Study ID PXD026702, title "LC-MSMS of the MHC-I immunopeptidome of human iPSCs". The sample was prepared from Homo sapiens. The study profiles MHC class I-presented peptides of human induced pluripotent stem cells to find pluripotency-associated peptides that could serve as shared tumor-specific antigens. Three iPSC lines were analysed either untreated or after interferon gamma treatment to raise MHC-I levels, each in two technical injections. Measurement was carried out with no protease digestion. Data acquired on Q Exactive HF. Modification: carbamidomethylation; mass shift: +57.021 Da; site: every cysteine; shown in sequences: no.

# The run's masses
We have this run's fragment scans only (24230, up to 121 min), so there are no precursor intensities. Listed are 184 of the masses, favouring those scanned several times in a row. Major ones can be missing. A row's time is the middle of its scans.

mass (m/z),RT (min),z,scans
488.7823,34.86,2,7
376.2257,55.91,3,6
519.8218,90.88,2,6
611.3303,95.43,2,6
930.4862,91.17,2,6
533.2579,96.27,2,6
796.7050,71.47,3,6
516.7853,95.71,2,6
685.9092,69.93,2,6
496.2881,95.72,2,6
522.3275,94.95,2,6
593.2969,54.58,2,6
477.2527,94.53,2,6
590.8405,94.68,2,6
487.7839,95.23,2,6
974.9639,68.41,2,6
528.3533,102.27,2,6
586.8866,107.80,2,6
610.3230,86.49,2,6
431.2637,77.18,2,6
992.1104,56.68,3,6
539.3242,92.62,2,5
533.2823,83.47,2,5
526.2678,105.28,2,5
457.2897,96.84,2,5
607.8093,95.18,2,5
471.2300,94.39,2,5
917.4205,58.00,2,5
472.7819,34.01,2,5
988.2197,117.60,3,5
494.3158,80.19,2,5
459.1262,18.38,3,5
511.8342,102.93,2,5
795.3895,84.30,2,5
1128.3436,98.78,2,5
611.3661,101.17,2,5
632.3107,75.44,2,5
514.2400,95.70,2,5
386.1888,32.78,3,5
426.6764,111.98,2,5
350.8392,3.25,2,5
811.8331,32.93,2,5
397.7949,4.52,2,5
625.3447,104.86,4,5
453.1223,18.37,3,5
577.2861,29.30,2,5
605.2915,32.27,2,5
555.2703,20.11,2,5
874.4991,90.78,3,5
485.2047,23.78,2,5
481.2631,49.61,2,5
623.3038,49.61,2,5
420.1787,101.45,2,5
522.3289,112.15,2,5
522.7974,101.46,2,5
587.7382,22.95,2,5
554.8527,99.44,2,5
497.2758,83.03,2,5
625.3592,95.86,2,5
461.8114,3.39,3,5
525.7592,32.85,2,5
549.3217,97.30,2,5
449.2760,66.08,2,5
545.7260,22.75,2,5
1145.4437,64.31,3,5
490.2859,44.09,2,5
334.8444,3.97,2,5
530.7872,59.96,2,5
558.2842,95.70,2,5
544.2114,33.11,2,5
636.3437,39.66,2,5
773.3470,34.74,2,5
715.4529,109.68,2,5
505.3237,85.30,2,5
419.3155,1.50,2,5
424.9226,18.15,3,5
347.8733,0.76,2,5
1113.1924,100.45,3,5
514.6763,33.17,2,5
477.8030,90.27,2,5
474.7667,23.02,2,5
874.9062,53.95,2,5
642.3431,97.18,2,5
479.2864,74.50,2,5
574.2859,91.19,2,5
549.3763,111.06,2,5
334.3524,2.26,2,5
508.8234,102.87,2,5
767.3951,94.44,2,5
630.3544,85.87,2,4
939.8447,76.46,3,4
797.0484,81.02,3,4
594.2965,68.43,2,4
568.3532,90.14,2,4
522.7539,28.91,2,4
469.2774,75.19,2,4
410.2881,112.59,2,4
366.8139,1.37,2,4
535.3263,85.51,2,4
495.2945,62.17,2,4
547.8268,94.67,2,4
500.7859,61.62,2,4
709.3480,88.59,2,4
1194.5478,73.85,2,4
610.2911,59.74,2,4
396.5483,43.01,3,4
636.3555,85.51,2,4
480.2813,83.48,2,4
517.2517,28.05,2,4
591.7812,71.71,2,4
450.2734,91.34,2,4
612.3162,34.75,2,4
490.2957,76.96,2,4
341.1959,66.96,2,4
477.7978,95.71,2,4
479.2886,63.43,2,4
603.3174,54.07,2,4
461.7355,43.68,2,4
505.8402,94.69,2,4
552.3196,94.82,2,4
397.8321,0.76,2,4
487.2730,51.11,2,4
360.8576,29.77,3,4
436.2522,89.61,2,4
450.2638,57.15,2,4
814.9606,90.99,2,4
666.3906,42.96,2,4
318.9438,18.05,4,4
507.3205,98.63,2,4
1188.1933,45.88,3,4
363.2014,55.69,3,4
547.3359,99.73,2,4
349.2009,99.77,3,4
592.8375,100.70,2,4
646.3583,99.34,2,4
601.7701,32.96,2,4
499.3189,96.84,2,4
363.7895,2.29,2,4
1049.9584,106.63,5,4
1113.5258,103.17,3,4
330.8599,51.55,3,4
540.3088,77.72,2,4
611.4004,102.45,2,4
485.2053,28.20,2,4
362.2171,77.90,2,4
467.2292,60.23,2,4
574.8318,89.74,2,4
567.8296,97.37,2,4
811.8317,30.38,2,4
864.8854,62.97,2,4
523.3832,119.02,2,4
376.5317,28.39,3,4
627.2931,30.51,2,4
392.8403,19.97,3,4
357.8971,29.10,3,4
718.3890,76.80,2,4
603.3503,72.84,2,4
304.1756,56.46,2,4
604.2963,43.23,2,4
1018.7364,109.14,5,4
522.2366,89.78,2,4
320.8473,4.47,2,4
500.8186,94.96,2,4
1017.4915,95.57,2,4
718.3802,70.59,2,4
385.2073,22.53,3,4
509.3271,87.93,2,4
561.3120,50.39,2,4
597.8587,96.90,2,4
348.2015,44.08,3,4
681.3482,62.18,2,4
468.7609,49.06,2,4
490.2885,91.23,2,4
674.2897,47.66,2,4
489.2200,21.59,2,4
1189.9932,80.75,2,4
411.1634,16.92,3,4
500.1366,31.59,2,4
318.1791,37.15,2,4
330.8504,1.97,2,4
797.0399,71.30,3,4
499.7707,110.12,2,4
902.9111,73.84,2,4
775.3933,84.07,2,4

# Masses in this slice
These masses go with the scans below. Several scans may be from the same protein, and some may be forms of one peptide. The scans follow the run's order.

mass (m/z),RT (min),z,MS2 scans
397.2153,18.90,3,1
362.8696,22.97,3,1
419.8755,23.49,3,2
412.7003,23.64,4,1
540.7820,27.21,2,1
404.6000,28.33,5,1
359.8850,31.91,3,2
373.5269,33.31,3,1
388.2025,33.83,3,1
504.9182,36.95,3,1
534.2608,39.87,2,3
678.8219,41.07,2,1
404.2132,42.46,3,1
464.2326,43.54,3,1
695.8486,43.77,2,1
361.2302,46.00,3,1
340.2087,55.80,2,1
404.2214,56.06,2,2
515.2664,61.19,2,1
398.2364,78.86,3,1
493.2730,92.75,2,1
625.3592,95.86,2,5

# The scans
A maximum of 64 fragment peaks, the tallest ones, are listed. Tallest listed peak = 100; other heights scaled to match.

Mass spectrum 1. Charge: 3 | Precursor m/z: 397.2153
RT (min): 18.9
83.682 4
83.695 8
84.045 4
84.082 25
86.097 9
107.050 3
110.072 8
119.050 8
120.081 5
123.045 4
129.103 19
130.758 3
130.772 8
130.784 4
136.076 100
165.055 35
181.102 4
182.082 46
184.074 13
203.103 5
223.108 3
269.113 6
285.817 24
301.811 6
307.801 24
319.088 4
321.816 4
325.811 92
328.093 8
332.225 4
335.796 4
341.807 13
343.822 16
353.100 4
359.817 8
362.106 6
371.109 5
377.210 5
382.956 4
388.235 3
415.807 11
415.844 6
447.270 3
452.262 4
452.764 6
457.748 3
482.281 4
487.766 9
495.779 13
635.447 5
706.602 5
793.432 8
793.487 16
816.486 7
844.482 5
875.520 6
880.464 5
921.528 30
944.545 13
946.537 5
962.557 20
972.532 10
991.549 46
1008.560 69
Assignment: KKRHLEESY
Confidence: very strong
Peak assignments:
136.08  imm. Y
1008.56  b8
182.08  y1
921.53  b7
84.08  imm. K-NH3
129.10  b2++
495.78  b8-H2O++
86.10  imm. L/I
110.07  imm. H
269.11  y2
452.26  b7-H2O++
84.05  imm. E-H2O
332.23  b5++
388.24  b6-NH3++

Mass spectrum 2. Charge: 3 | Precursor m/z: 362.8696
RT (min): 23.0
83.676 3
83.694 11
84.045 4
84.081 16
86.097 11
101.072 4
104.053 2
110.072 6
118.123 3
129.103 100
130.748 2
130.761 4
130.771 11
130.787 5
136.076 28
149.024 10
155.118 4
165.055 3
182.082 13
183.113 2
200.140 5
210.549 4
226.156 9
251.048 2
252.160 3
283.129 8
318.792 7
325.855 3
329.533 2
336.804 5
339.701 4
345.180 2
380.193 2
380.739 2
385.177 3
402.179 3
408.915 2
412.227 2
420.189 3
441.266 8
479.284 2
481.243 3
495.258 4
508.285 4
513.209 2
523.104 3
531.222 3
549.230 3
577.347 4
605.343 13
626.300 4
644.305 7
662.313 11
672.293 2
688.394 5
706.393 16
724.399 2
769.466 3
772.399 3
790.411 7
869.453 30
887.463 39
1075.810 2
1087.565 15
Assignment: AKPKIEHTY
Confidence: very strong
Peak assignments:
887.46  y7
869.45  y7-H2O
136.08  imm. Y
84.08  imm. K-NH3
706.39  int. PKIEHT
605.34  int. PKIEH
182.08  y1
86.10  imm. L/I
662.31  y5
283.13  y2
790.41  y6
644.31  y5-H2O
110.07  imm. H
200.14  b2
508.29  y8++
84.05  imm. E-H2O
772.40  y6-H2O
402.18  y3-H2O
531.22  y4-H2O
420.19  y3
549.23  y4
481.24  int. IEHT
380.19  int. IEH
183.11  b2-NH3

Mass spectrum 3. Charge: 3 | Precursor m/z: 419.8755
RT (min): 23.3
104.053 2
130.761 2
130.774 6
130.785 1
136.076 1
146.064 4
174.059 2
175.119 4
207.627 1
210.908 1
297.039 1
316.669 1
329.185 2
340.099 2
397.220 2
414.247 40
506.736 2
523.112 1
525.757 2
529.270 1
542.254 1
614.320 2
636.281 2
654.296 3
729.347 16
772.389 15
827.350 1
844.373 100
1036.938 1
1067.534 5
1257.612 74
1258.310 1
Assignment: (ac)-MQRRDDPAAR
Confidence: very strong
Peak assignments:
844.37  b6
1257.61  p
414.25  y4
729.35  b5
1067.53  y9-NH3
146.06  a1
175.12  y1
104.05  imm. M
397.22  y4-NH3
174.06  b1
506.74  b8++
614.32  b4
207.63  y4++
827.35  b6-NH3
529.27  y5
542.25  b9++

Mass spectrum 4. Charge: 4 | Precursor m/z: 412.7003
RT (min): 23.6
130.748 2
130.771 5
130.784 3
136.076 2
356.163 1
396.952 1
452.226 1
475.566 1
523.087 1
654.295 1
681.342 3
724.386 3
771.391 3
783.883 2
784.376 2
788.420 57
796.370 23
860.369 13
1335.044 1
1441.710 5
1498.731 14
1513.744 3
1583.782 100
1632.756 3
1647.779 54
Assignment: (ac)-M(ox)QRRDDPAARMSR
Confidence: weak
Peak assignments:
788.42  y7
1647.78  p
796.37  b6-CH4SO
860.37  b6
1441.71  y12-NH3
681.34  b5-CH4SO
771.39  y7-NH3
452.23  y8++

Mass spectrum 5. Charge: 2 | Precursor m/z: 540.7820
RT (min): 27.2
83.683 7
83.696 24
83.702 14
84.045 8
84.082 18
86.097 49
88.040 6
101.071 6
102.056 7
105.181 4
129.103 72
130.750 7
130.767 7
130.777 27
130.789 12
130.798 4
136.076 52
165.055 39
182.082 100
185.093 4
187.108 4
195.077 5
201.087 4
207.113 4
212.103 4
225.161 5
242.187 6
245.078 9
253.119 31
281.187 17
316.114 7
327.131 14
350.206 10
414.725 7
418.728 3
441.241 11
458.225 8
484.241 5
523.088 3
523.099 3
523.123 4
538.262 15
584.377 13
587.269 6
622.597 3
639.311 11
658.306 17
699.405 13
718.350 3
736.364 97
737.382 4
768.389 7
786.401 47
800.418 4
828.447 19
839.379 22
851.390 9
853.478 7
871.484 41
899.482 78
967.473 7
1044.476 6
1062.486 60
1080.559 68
Assignment: IKKDVDEAY
Confidence: very strong
Peak assignments:
182.08  y1
899.48  b8
1080.56  p
136.08  imm. Y
86.10  imm. L/I
871.48  a8
253.12  y2
839.38  y7
828.45  b7
84.08  imm. K-NH3
584.38  b5
699.41  b6
441.24  b8-H2O++
350.21  b6++
458.23  int. KDVD
84.05  imm. E-H2O
967.47  y8
414.73  b7++
102.06  imm. E
316.11  int. DEA
242.19  b2
88.04  imm. D
484.24  y8++
225.16  b2-NH3

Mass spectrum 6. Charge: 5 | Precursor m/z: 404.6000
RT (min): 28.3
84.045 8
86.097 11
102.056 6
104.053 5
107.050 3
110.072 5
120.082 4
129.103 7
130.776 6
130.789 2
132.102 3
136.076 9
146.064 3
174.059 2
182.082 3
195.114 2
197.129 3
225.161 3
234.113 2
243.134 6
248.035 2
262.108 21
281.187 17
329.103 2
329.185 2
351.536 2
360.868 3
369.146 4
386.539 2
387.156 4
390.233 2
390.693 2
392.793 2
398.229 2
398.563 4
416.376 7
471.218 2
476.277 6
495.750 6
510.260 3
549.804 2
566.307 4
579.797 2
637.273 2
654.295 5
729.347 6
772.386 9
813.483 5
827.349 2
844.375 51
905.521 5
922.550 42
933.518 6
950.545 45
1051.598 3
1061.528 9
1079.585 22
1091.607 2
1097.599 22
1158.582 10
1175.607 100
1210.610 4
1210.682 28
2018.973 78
Compared with scan 3, this peptide measures about 761.36 Da heavier. Recurring here: that scan's b1, b5 and b6. Shifted by that mass: that scan's y4 to 1175.61 (y11 here).
Assignment: (ac)-MQRRDDPAARMSRSSGR
Confidence: strong
Peak assignments:
1175.61  y11
2018.97  p
844.38  b6
1158.58  y11-NH3
1061.53  y10-NH3
772.39  y14-H2O++
84.05  imm. Q-NH3
729.35  b5
495.75  y9-NH3++
104.05  imm. M
146.06  a1
471.22  b7++
390.69  y7++
579.80  y11-NH3++
174.06  b1
827.35  b6-NH3

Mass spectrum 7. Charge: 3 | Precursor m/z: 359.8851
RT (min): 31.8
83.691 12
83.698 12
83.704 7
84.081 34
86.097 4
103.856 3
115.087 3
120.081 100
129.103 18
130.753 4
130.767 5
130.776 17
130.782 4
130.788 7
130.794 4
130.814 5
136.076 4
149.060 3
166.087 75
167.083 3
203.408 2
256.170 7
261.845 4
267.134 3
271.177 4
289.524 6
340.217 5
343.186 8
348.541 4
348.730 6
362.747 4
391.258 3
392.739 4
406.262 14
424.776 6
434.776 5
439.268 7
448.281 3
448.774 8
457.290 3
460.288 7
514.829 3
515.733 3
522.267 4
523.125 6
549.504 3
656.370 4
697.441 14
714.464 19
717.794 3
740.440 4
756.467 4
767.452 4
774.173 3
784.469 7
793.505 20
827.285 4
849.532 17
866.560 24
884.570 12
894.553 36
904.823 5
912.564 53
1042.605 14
Assignment: KKIRTSPTF
Confidence: strong
Peak assignments:
120.08  imm. F
166.09  y1
912.56  b8
894.55  b8-H2O
84.08  imm. K-NH3
793.51  b7-H2O
714.46  b6
129.10  b2++
406.26  b7++
697.44  b6-NH3
884.57  a8
348.73  b6-H2O++
86.10  imm. L/I
267.13  y2

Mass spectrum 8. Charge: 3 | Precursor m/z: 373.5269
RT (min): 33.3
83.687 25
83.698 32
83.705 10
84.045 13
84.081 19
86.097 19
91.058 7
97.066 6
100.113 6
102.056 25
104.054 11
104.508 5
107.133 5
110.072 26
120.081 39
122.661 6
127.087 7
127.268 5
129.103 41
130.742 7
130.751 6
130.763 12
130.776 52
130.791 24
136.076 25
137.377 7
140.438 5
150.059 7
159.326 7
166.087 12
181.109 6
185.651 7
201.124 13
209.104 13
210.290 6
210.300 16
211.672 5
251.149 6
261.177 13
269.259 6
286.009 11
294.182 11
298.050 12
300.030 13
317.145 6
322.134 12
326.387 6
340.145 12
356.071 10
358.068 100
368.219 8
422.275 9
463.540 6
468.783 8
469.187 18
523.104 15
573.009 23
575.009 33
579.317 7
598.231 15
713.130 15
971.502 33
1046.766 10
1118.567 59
Assignment: HAMEEVKKF
Confidence: very strong
Peak assignments:
1118.57  p
120.08  imm. F
110.07  imm. H
102.06  imm. E
84.08  imm. K-NH3
469.19  b4
598.23  b5
84.05  imm. E-H2O
209.10  b2
261.18  y4++
166.09  y1
322.13  b3-H2O
340.15  b3
104.05  imm. M
294.18  y2
422.28  y3
181.11  a2

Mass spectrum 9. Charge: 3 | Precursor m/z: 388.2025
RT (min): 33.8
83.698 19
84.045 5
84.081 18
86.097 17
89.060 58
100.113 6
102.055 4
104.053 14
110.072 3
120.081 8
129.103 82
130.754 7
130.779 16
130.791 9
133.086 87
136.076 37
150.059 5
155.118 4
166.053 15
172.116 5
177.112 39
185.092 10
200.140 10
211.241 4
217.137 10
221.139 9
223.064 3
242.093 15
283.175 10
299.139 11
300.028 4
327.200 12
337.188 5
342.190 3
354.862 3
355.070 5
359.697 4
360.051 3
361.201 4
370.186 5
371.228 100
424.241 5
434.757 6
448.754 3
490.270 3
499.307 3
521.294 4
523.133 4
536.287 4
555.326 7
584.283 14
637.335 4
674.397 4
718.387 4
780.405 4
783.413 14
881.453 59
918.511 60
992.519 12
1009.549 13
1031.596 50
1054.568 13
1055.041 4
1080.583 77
Assignment: AKYYTRITM(ox)
Confidence: strong
Peak assignments:
136.08  imm. Y
84.08  imm. K-NH3
86.10  imm. L/I
166.05  y1
104.05  imm. M
783.41  b6
200.14  b2
102.06  y1-CH4SO
637.34  y5
536.29  y4
490.27  b8-H2O++
448.75  b7++

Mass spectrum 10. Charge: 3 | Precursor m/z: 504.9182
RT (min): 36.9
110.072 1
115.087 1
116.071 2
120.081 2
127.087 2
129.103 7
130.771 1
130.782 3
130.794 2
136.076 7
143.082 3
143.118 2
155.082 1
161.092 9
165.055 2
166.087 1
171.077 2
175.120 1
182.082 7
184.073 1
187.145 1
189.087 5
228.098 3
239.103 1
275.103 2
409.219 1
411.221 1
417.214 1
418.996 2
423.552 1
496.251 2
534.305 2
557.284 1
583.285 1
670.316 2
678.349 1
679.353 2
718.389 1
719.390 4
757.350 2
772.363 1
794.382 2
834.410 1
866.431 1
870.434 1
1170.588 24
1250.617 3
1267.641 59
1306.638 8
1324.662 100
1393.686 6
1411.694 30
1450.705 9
Assignment: TSGPGSRISSSSFSR
Confidence: very strong
Peak assignments:
1324.66  y13
1267.64  y12
1411.69  y14
1170.59  y11
161.09  a2
1393.69  y14-H2O
189.09  b2
1250.62  y12-NH3
228.10  b3-H2O
171.08  b2-H2O
120.08  imm. F
757.35  y7
127.09  int. GP-CO
496.25  y4
670.32  y6
155.08  int. GP
557.28  y10++
870.43  y8
175.12  y1
409.22  y3
583.29  y5

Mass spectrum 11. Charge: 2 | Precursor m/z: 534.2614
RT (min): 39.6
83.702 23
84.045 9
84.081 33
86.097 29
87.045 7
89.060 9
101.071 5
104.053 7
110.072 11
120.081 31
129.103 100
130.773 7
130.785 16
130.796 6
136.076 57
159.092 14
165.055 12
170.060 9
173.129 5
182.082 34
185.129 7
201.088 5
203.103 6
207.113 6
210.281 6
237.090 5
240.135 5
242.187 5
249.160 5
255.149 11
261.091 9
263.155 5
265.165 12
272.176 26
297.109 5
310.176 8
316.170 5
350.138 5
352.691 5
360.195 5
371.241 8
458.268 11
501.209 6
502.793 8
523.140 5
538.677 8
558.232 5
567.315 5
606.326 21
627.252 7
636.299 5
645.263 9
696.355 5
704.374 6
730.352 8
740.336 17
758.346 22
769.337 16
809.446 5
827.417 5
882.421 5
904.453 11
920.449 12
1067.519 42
Assignment: FSEHGSLKY
Confidence: very strong
Peak assignments:
136.08  imm. Y
1067.52  p
182.08  y1
84.08  imm. K-NH3
120.08  imm. F
86.10  imm. L/I
758.35  b7
740.34  b7-H2O
920.45  y8
110.07  imm. H
645.26  b6
84.05  imm. E-H2O
310.18  y2
730.35  a7
627.25  b6-H2O
207.11  a2
704.37  y6
501.21  b4
567.32  y5
558.23  b5
352.69  y6++

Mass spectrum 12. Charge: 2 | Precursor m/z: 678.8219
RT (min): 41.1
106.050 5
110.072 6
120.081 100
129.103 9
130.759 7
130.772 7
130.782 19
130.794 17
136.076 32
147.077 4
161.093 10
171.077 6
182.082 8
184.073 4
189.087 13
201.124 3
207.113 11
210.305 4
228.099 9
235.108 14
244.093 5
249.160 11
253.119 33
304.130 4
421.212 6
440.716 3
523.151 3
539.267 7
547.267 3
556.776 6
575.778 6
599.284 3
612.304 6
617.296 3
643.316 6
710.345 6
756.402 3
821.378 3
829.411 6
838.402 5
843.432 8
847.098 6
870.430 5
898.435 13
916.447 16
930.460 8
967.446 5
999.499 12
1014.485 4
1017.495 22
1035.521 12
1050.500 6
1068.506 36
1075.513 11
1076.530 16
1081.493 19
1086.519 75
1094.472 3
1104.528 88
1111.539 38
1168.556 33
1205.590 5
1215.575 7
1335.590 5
Relative to scan 10, this peptide measures about 156.10 Da lighter. Recurring here: scan 10's b2. Shifted by that mass: that scan's y3 to 253.12 (y2 here), y11 to 1014.49 (y10 here), y12 to 1111.54 (y11 here), y13 to 1168.56 (y12 here).
Assignment: TSGPGSRISSSSFS
Confidence: very strong
Peak assignments:
120.08  imm. F
1104.53  b12
1086.52  b12-H2O
1111.54  y11
253.12  y2
1168.56  y12
1017.50  b11
1076.53  a12
235.11  y2-H2O
189.09  b2
161.09  a2
228.10  b3-H2O
843.43  b9
930.46  b10
643.32  b7
575.78  y12-H2O++
171.08  b2-H2O
870.43  y8
106.05  y1
1014.49  y10
617.30  b13-H2O++
756.40  b8
201.12  int. IS
547.27  y11-H2O++
Apparently also in the isolation window: YLNEQGDRVYT, 2+, precursor 679.32. Ions: y6 710.35, y7 838.40, y8 967.45, b9 1075.51, y9 1081.49

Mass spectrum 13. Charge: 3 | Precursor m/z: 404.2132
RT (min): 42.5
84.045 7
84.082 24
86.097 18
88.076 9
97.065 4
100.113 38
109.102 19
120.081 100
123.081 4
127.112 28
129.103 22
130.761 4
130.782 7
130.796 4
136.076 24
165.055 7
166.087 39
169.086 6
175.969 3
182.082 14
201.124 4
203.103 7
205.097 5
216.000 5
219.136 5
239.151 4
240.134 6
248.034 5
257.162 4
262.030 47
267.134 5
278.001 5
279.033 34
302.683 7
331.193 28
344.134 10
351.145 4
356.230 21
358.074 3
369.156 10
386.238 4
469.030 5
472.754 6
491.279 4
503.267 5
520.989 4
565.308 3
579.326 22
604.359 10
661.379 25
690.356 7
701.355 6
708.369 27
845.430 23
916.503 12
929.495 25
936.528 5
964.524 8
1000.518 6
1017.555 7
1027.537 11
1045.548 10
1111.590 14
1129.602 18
Assignment: KQVM(ox)EGRVTF
Confidence: very strong
Peak assignments:
120.08  imm. F
166.09  y1
708.37  y6
84.08  imm. K-NH3
845.43  b7
579.33  y5
356.23  b3
1027.54  b9-H2O
1045.55  b9
84.05  imm. E-H2O
1017.56  a9
690.36  y6-H2O
240.13  b2-NH3
472.75  b8++
503.27  b4
267.13  y2
239.15  b2-H2O
257.16  b2

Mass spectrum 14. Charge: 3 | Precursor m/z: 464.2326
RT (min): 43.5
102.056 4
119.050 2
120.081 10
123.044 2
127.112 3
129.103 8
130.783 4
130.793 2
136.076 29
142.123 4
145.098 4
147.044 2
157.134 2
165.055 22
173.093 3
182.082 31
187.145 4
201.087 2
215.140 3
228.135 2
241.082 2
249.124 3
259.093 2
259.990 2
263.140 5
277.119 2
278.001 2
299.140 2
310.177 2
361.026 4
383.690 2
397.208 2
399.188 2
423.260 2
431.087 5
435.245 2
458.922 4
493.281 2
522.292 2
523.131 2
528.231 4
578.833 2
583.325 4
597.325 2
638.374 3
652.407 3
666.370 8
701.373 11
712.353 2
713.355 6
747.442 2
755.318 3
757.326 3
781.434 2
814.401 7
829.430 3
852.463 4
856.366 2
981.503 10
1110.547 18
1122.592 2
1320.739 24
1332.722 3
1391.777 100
Assignment: KKYYPTAEEVY
Confidence: very strong
Peak assignments:
182.08  y1
136.08  imm. Y
1110.55  b9
981.50  b8
129.10  b2++
263.14  y2-H2O
102.06  imm. E
852.46  b7
528.23  int. PTAEE
583.33  b4
399.19  int. PTAE
781.43  b6

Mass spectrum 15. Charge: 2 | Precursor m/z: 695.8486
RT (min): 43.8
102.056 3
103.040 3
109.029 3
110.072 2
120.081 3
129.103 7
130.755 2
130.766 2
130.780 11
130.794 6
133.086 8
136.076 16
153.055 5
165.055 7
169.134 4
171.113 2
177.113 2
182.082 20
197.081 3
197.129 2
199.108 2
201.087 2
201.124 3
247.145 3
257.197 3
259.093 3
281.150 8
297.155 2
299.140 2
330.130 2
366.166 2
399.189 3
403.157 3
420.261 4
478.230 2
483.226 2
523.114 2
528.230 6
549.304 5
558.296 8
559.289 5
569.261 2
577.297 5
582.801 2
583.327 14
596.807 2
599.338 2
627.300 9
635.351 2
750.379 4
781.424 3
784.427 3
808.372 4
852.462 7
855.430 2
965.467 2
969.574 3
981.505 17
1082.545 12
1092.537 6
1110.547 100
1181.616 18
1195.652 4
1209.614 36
The same neutral mass as scan 14, in a different charge state and at about the same time. Shared peaks include scan 14's b4, b6, b7, b8, b9 and y1.
Assignment: KKYYPTAEEVY
Confidence: very strong
Peak assignments:
1110.55  b9
1209.61  b10
182.08  y1
1181.62  a10
981.51  b8
136.08  imm. Y
583.33  b4
627.30  int. PTAEEV
281.15  y2
852.46  b7
528.23  int. PTAEE
1092.54  b9-H2O
420.26  b3
808.37  y7
102.06  imm. E
257.20  b2
399.19  int. PTAE
259.09  int. EE
781.42  b6
171.11  int. PT-CO
330.13  int. AEE
199.11  int. PT
201.09  int. AE

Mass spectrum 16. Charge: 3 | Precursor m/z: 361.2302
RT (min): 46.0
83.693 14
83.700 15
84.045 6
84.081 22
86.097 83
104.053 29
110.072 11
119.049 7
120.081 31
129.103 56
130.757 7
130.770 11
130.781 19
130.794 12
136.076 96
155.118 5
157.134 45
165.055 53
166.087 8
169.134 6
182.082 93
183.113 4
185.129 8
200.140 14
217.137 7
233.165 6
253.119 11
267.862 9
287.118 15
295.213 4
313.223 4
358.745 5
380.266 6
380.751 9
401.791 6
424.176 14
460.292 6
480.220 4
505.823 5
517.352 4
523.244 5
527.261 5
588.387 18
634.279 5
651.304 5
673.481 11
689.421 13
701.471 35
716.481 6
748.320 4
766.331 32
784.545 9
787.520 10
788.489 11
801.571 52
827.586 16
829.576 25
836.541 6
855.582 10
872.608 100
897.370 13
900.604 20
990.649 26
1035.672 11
Assignment: AKLKKFIAY
Confidence: very strong
Peak assignments:
872.61  a8
136.08  imm. Y
182.08  y1
86.10  imm. L/I
120.08  imm. F
84.08  imm. K-NH3
900.60  b8
200.14  b2
253.12  y2
460.29  int. KFIA
716.48  b6
505.82  y8++
358.75  b6++
313.22  b3
183.11  b2-NH3
295.21  b3-H2O
517.35  int. LKKF
Apparently also in the isolation window: ALMDQVHHM, 3+, precursor 361.17. Ions: b2 185.13, y2 287.12, y3 424.18, y4 523.24, y5 651.30, y6 766.33, y7 897.37

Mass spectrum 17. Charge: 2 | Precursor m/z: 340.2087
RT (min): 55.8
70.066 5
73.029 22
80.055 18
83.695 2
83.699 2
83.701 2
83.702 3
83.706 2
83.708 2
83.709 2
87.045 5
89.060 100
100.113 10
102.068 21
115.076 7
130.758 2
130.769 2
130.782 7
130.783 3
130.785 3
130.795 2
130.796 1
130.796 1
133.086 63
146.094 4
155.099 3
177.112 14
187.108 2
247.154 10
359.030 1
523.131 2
Assignment: no peptide assigned

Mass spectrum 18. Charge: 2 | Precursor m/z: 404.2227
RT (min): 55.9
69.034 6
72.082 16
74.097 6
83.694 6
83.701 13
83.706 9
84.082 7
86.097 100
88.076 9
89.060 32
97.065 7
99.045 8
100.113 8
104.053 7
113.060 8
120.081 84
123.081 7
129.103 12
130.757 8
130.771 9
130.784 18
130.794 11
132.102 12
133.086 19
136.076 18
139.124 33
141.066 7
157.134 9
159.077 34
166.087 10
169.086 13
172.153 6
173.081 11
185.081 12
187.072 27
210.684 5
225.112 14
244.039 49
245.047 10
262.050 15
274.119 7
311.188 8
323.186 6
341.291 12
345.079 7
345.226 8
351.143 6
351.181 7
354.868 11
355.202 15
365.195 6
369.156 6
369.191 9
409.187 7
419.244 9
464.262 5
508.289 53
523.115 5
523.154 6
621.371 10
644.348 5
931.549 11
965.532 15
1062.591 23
Assignment: unassigned

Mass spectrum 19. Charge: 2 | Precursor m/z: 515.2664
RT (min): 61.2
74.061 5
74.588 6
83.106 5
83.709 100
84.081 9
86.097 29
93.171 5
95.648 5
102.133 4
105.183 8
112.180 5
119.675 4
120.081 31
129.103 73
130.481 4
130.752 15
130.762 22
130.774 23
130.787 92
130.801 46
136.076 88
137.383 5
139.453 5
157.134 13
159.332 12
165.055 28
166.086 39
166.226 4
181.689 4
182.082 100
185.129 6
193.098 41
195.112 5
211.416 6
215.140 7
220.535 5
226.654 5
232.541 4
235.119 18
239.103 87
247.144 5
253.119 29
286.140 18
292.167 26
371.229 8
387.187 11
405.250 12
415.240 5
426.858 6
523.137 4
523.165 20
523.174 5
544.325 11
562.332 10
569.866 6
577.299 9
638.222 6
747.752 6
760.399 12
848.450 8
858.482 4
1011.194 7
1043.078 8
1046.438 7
Assignment: YKIGDLTGY
Confidence: moderate
Peak assignments:
182.08  y1
136.08  imm. Y
239.10  y2
86.10  imm. L/I
292.17  b2
286.14  int. IGD
405.25  b3
387.19  int. GDLT
84.08  imm. K-NH3
577.30  b5
848.45  b8
74.06  imm. T

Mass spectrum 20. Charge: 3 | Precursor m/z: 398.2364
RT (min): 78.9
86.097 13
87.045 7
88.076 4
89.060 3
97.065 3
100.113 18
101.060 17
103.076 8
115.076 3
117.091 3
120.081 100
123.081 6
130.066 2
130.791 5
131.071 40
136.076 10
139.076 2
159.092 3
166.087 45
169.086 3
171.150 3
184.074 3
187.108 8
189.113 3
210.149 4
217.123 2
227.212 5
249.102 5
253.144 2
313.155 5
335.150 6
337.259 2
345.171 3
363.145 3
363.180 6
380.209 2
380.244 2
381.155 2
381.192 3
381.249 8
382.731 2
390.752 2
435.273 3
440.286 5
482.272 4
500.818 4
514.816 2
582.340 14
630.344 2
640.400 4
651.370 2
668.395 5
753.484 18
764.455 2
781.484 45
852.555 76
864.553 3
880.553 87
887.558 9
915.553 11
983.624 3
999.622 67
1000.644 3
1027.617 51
Assignment: RQRQVLVFF
Confidence: very strong
Peak assignments:
120.08  imm. F
880.55  b7
852.56  a7
999.62  a8
1027.62  b8
166.09  y1
781.48  b6
753.48  a6
86.10  imm. L/I
668.40  b5
313.16  y2
440.29  int. QVLV
640.40  a5
651.37  b5-NH3
382.73  b6-NH3++
764.46  b6-NH3

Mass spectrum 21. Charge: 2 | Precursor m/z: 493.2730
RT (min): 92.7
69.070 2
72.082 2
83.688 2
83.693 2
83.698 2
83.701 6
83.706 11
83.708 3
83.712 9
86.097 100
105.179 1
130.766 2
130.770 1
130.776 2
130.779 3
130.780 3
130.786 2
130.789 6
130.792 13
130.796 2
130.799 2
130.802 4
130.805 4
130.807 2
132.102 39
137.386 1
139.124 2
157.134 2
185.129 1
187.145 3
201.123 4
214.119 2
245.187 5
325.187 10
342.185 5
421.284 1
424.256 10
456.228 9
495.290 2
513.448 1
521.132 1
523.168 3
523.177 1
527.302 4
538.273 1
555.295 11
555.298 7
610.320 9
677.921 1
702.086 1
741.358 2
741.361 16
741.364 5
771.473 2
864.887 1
Assignment: MPLNVADLI
Confidence: very strong
Peak assignments:
86.10  imm. L/I
132.10  y1
741.36  b7
555.30  b5
424.26  int. PLNV
325.19  int. PLN
456.23  b4
610.32  int. PLNVAD
245.19  y2
342.19  b3
527.30  a5
72.08  imm. V
495.29  int. PLNVA
214.12  int. NV
538.27  b5-NH3

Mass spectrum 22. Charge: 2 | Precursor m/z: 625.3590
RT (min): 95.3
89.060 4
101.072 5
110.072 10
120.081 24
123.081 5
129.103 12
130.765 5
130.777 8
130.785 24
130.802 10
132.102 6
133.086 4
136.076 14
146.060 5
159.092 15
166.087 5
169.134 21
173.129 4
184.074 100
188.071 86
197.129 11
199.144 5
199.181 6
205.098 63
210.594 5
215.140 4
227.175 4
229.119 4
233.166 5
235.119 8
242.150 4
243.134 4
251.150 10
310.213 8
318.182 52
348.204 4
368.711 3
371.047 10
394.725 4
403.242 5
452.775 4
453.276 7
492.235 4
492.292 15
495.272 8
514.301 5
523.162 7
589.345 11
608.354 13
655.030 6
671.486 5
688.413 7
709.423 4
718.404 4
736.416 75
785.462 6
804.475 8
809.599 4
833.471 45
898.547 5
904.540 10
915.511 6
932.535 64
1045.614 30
Assignment: FPHLLQPVLW
Confidence: very strong
Peak assignments:
736.42  b6
932.54  b8
205.10  y1
318.18  y2
833.47  b7
1045.61  b9
120.08  imm. F
169.13  int. PV-CO
492.29  int. HLLQ
159.09  imm. W
608.35  b5
197.13  int. PV
589.35  int. PHLLQ
110.07  imm. H
904.54  a8
251.15  int. HL
310.21  int. PVL
495.27  b4
235.12  int. PH
915.51  b8-NH3
199.18  int. LL-CO
101.07  imm. Q
514.30  y4
348.20  int. PHL
718.40  b6-H2O
242.15  int. LQ
227.18  int. LL
368.71  b6++

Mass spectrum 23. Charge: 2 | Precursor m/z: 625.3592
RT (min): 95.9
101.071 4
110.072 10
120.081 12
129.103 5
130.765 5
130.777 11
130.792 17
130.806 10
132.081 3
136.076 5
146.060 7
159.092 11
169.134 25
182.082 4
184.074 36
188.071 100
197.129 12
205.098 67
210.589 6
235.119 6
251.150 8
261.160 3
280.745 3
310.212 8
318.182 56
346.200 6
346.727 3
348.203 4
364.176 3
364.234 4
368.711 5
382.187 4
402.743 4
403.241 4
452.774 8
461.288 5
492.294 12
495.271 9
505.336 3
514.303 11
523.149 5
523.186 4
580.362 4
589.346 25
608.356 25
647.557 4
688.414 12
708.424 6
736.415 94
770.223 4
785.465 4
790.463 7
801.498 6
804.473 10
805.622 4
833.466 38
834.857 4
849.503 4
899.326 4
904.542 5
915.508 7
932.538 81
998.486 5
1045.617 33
The same precursor as scan 22. Recurring here: scan 22's b6, b6++, b7, b8, b9, y1, y2 and y4.
Assignment: FPHLLQPVLW
Confidence: very strong
Peak assignments:
736.42  b6
932.54  b8
205.10  y1
318.18  y2
833.47  b7
1045.62  b9
169.13  int. PV-CO
608.36  b5
589.35  int. PHLLQ
492.29  int. HLLQ
120.08  imm. F
197.13  int. PV
159.09  imm. W
514.30  y4
110.07  imm. H
495.27  b4
251.15  int. HL
310.21  int. PVL
915.51  b8-NH3
235.12  int. PH
708.42  a6
461.29  int. PHLL
904.54  a8
368.71  b6++
101.07  imm. Q
364.23  int. HLL
580.36  a5
382.19  b3
348.20  int. PHL
364.18  b3-H2O

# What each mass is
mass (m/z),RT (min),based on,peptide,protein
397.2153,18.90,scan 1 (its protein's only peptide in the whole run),KKRHLEESY,KIF5A (rests on one peptide)
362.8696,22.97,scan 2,AKPKIEHTY,EFTUD2
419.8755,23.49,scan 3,(ac)-MQRRDDPAAR,KHDRBS1
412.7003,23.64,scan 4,(ac)-M(ox)QRRDDPAARMSR (uncertain),"KHDRBS1, if the peptide is right"
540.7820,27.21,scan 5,IKKDVDEAY,KRT8 (or a close relative)
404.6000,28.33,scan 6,(ac)-MQRRDDPAARMSRSSGR,KHDRBS1
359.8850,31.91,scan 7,KKIRTSPTF,RPL23A
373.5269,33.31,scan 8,HAMEEVKKF,KHDRBS1
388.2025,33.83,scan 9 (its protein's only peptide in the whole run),AKYYTRITM(ox),PSMD12 (rests on one peptide)
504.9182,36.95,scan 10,TSGPGSRISSSSFSR,KRT8 (or a close relative)
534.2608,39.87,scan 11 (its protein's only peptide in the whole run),FSEHGSLKY,ALDH18A1 (rests on one peptide)
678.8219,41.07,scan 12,TSGPGSRISSSSFS,KRT8 (or a close relative)
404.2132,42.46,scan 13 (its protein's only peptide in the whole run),KQVM(ox)EGRVTF,GGA2 (rests on one peptide)
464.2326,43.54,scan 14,KKYYPTAEEVY,EFTUD2
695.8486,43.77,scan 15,KKYYPTAEEVY,EFTUD2
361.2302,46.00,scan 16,AKLKKFIAY,MCM5
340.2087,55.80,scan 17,unknown,-
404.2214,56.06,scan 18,unknown,-
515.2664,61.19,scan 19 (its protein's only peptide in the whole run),YKIGDLTGY (uncertain),"GNL3L, if the peptide is right (rests on one peptide)"
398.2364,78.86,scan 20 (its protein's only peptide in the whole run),RQRQVLVFF,PCDHB16 (rests on one peptide)
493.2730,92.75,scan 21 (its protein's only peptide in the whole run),MPLNVADLI,EIF4A1 (rests on one peptide)
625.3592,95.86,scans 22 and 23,FPHLLQPVLW,CSE1L

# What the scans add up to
- Scans 2, 14 and 15: 2 peptides of 116 kDa U5 small nuclear ribonucleoprotein component (EFTUD2, Q15029). These scans cover residues 63-73 and 445-453 of its 972 residues.
- Scans 3, 6 and 8: 3 peptides of KH domain-containing, RNA-binding, signal transduction-associated protein 1 (KHDRBS1, Q07666). These scans cover residues 1-17 and 246-254 of its 443 residues. Scan 4 may belong here too.
- Scans 5, 10 and 12: 3 peptides of Keratin, type II cytoskeletal 8 (KRT8, P05787). These scans cover residues 26-40 and 196-204 of its 483 residues.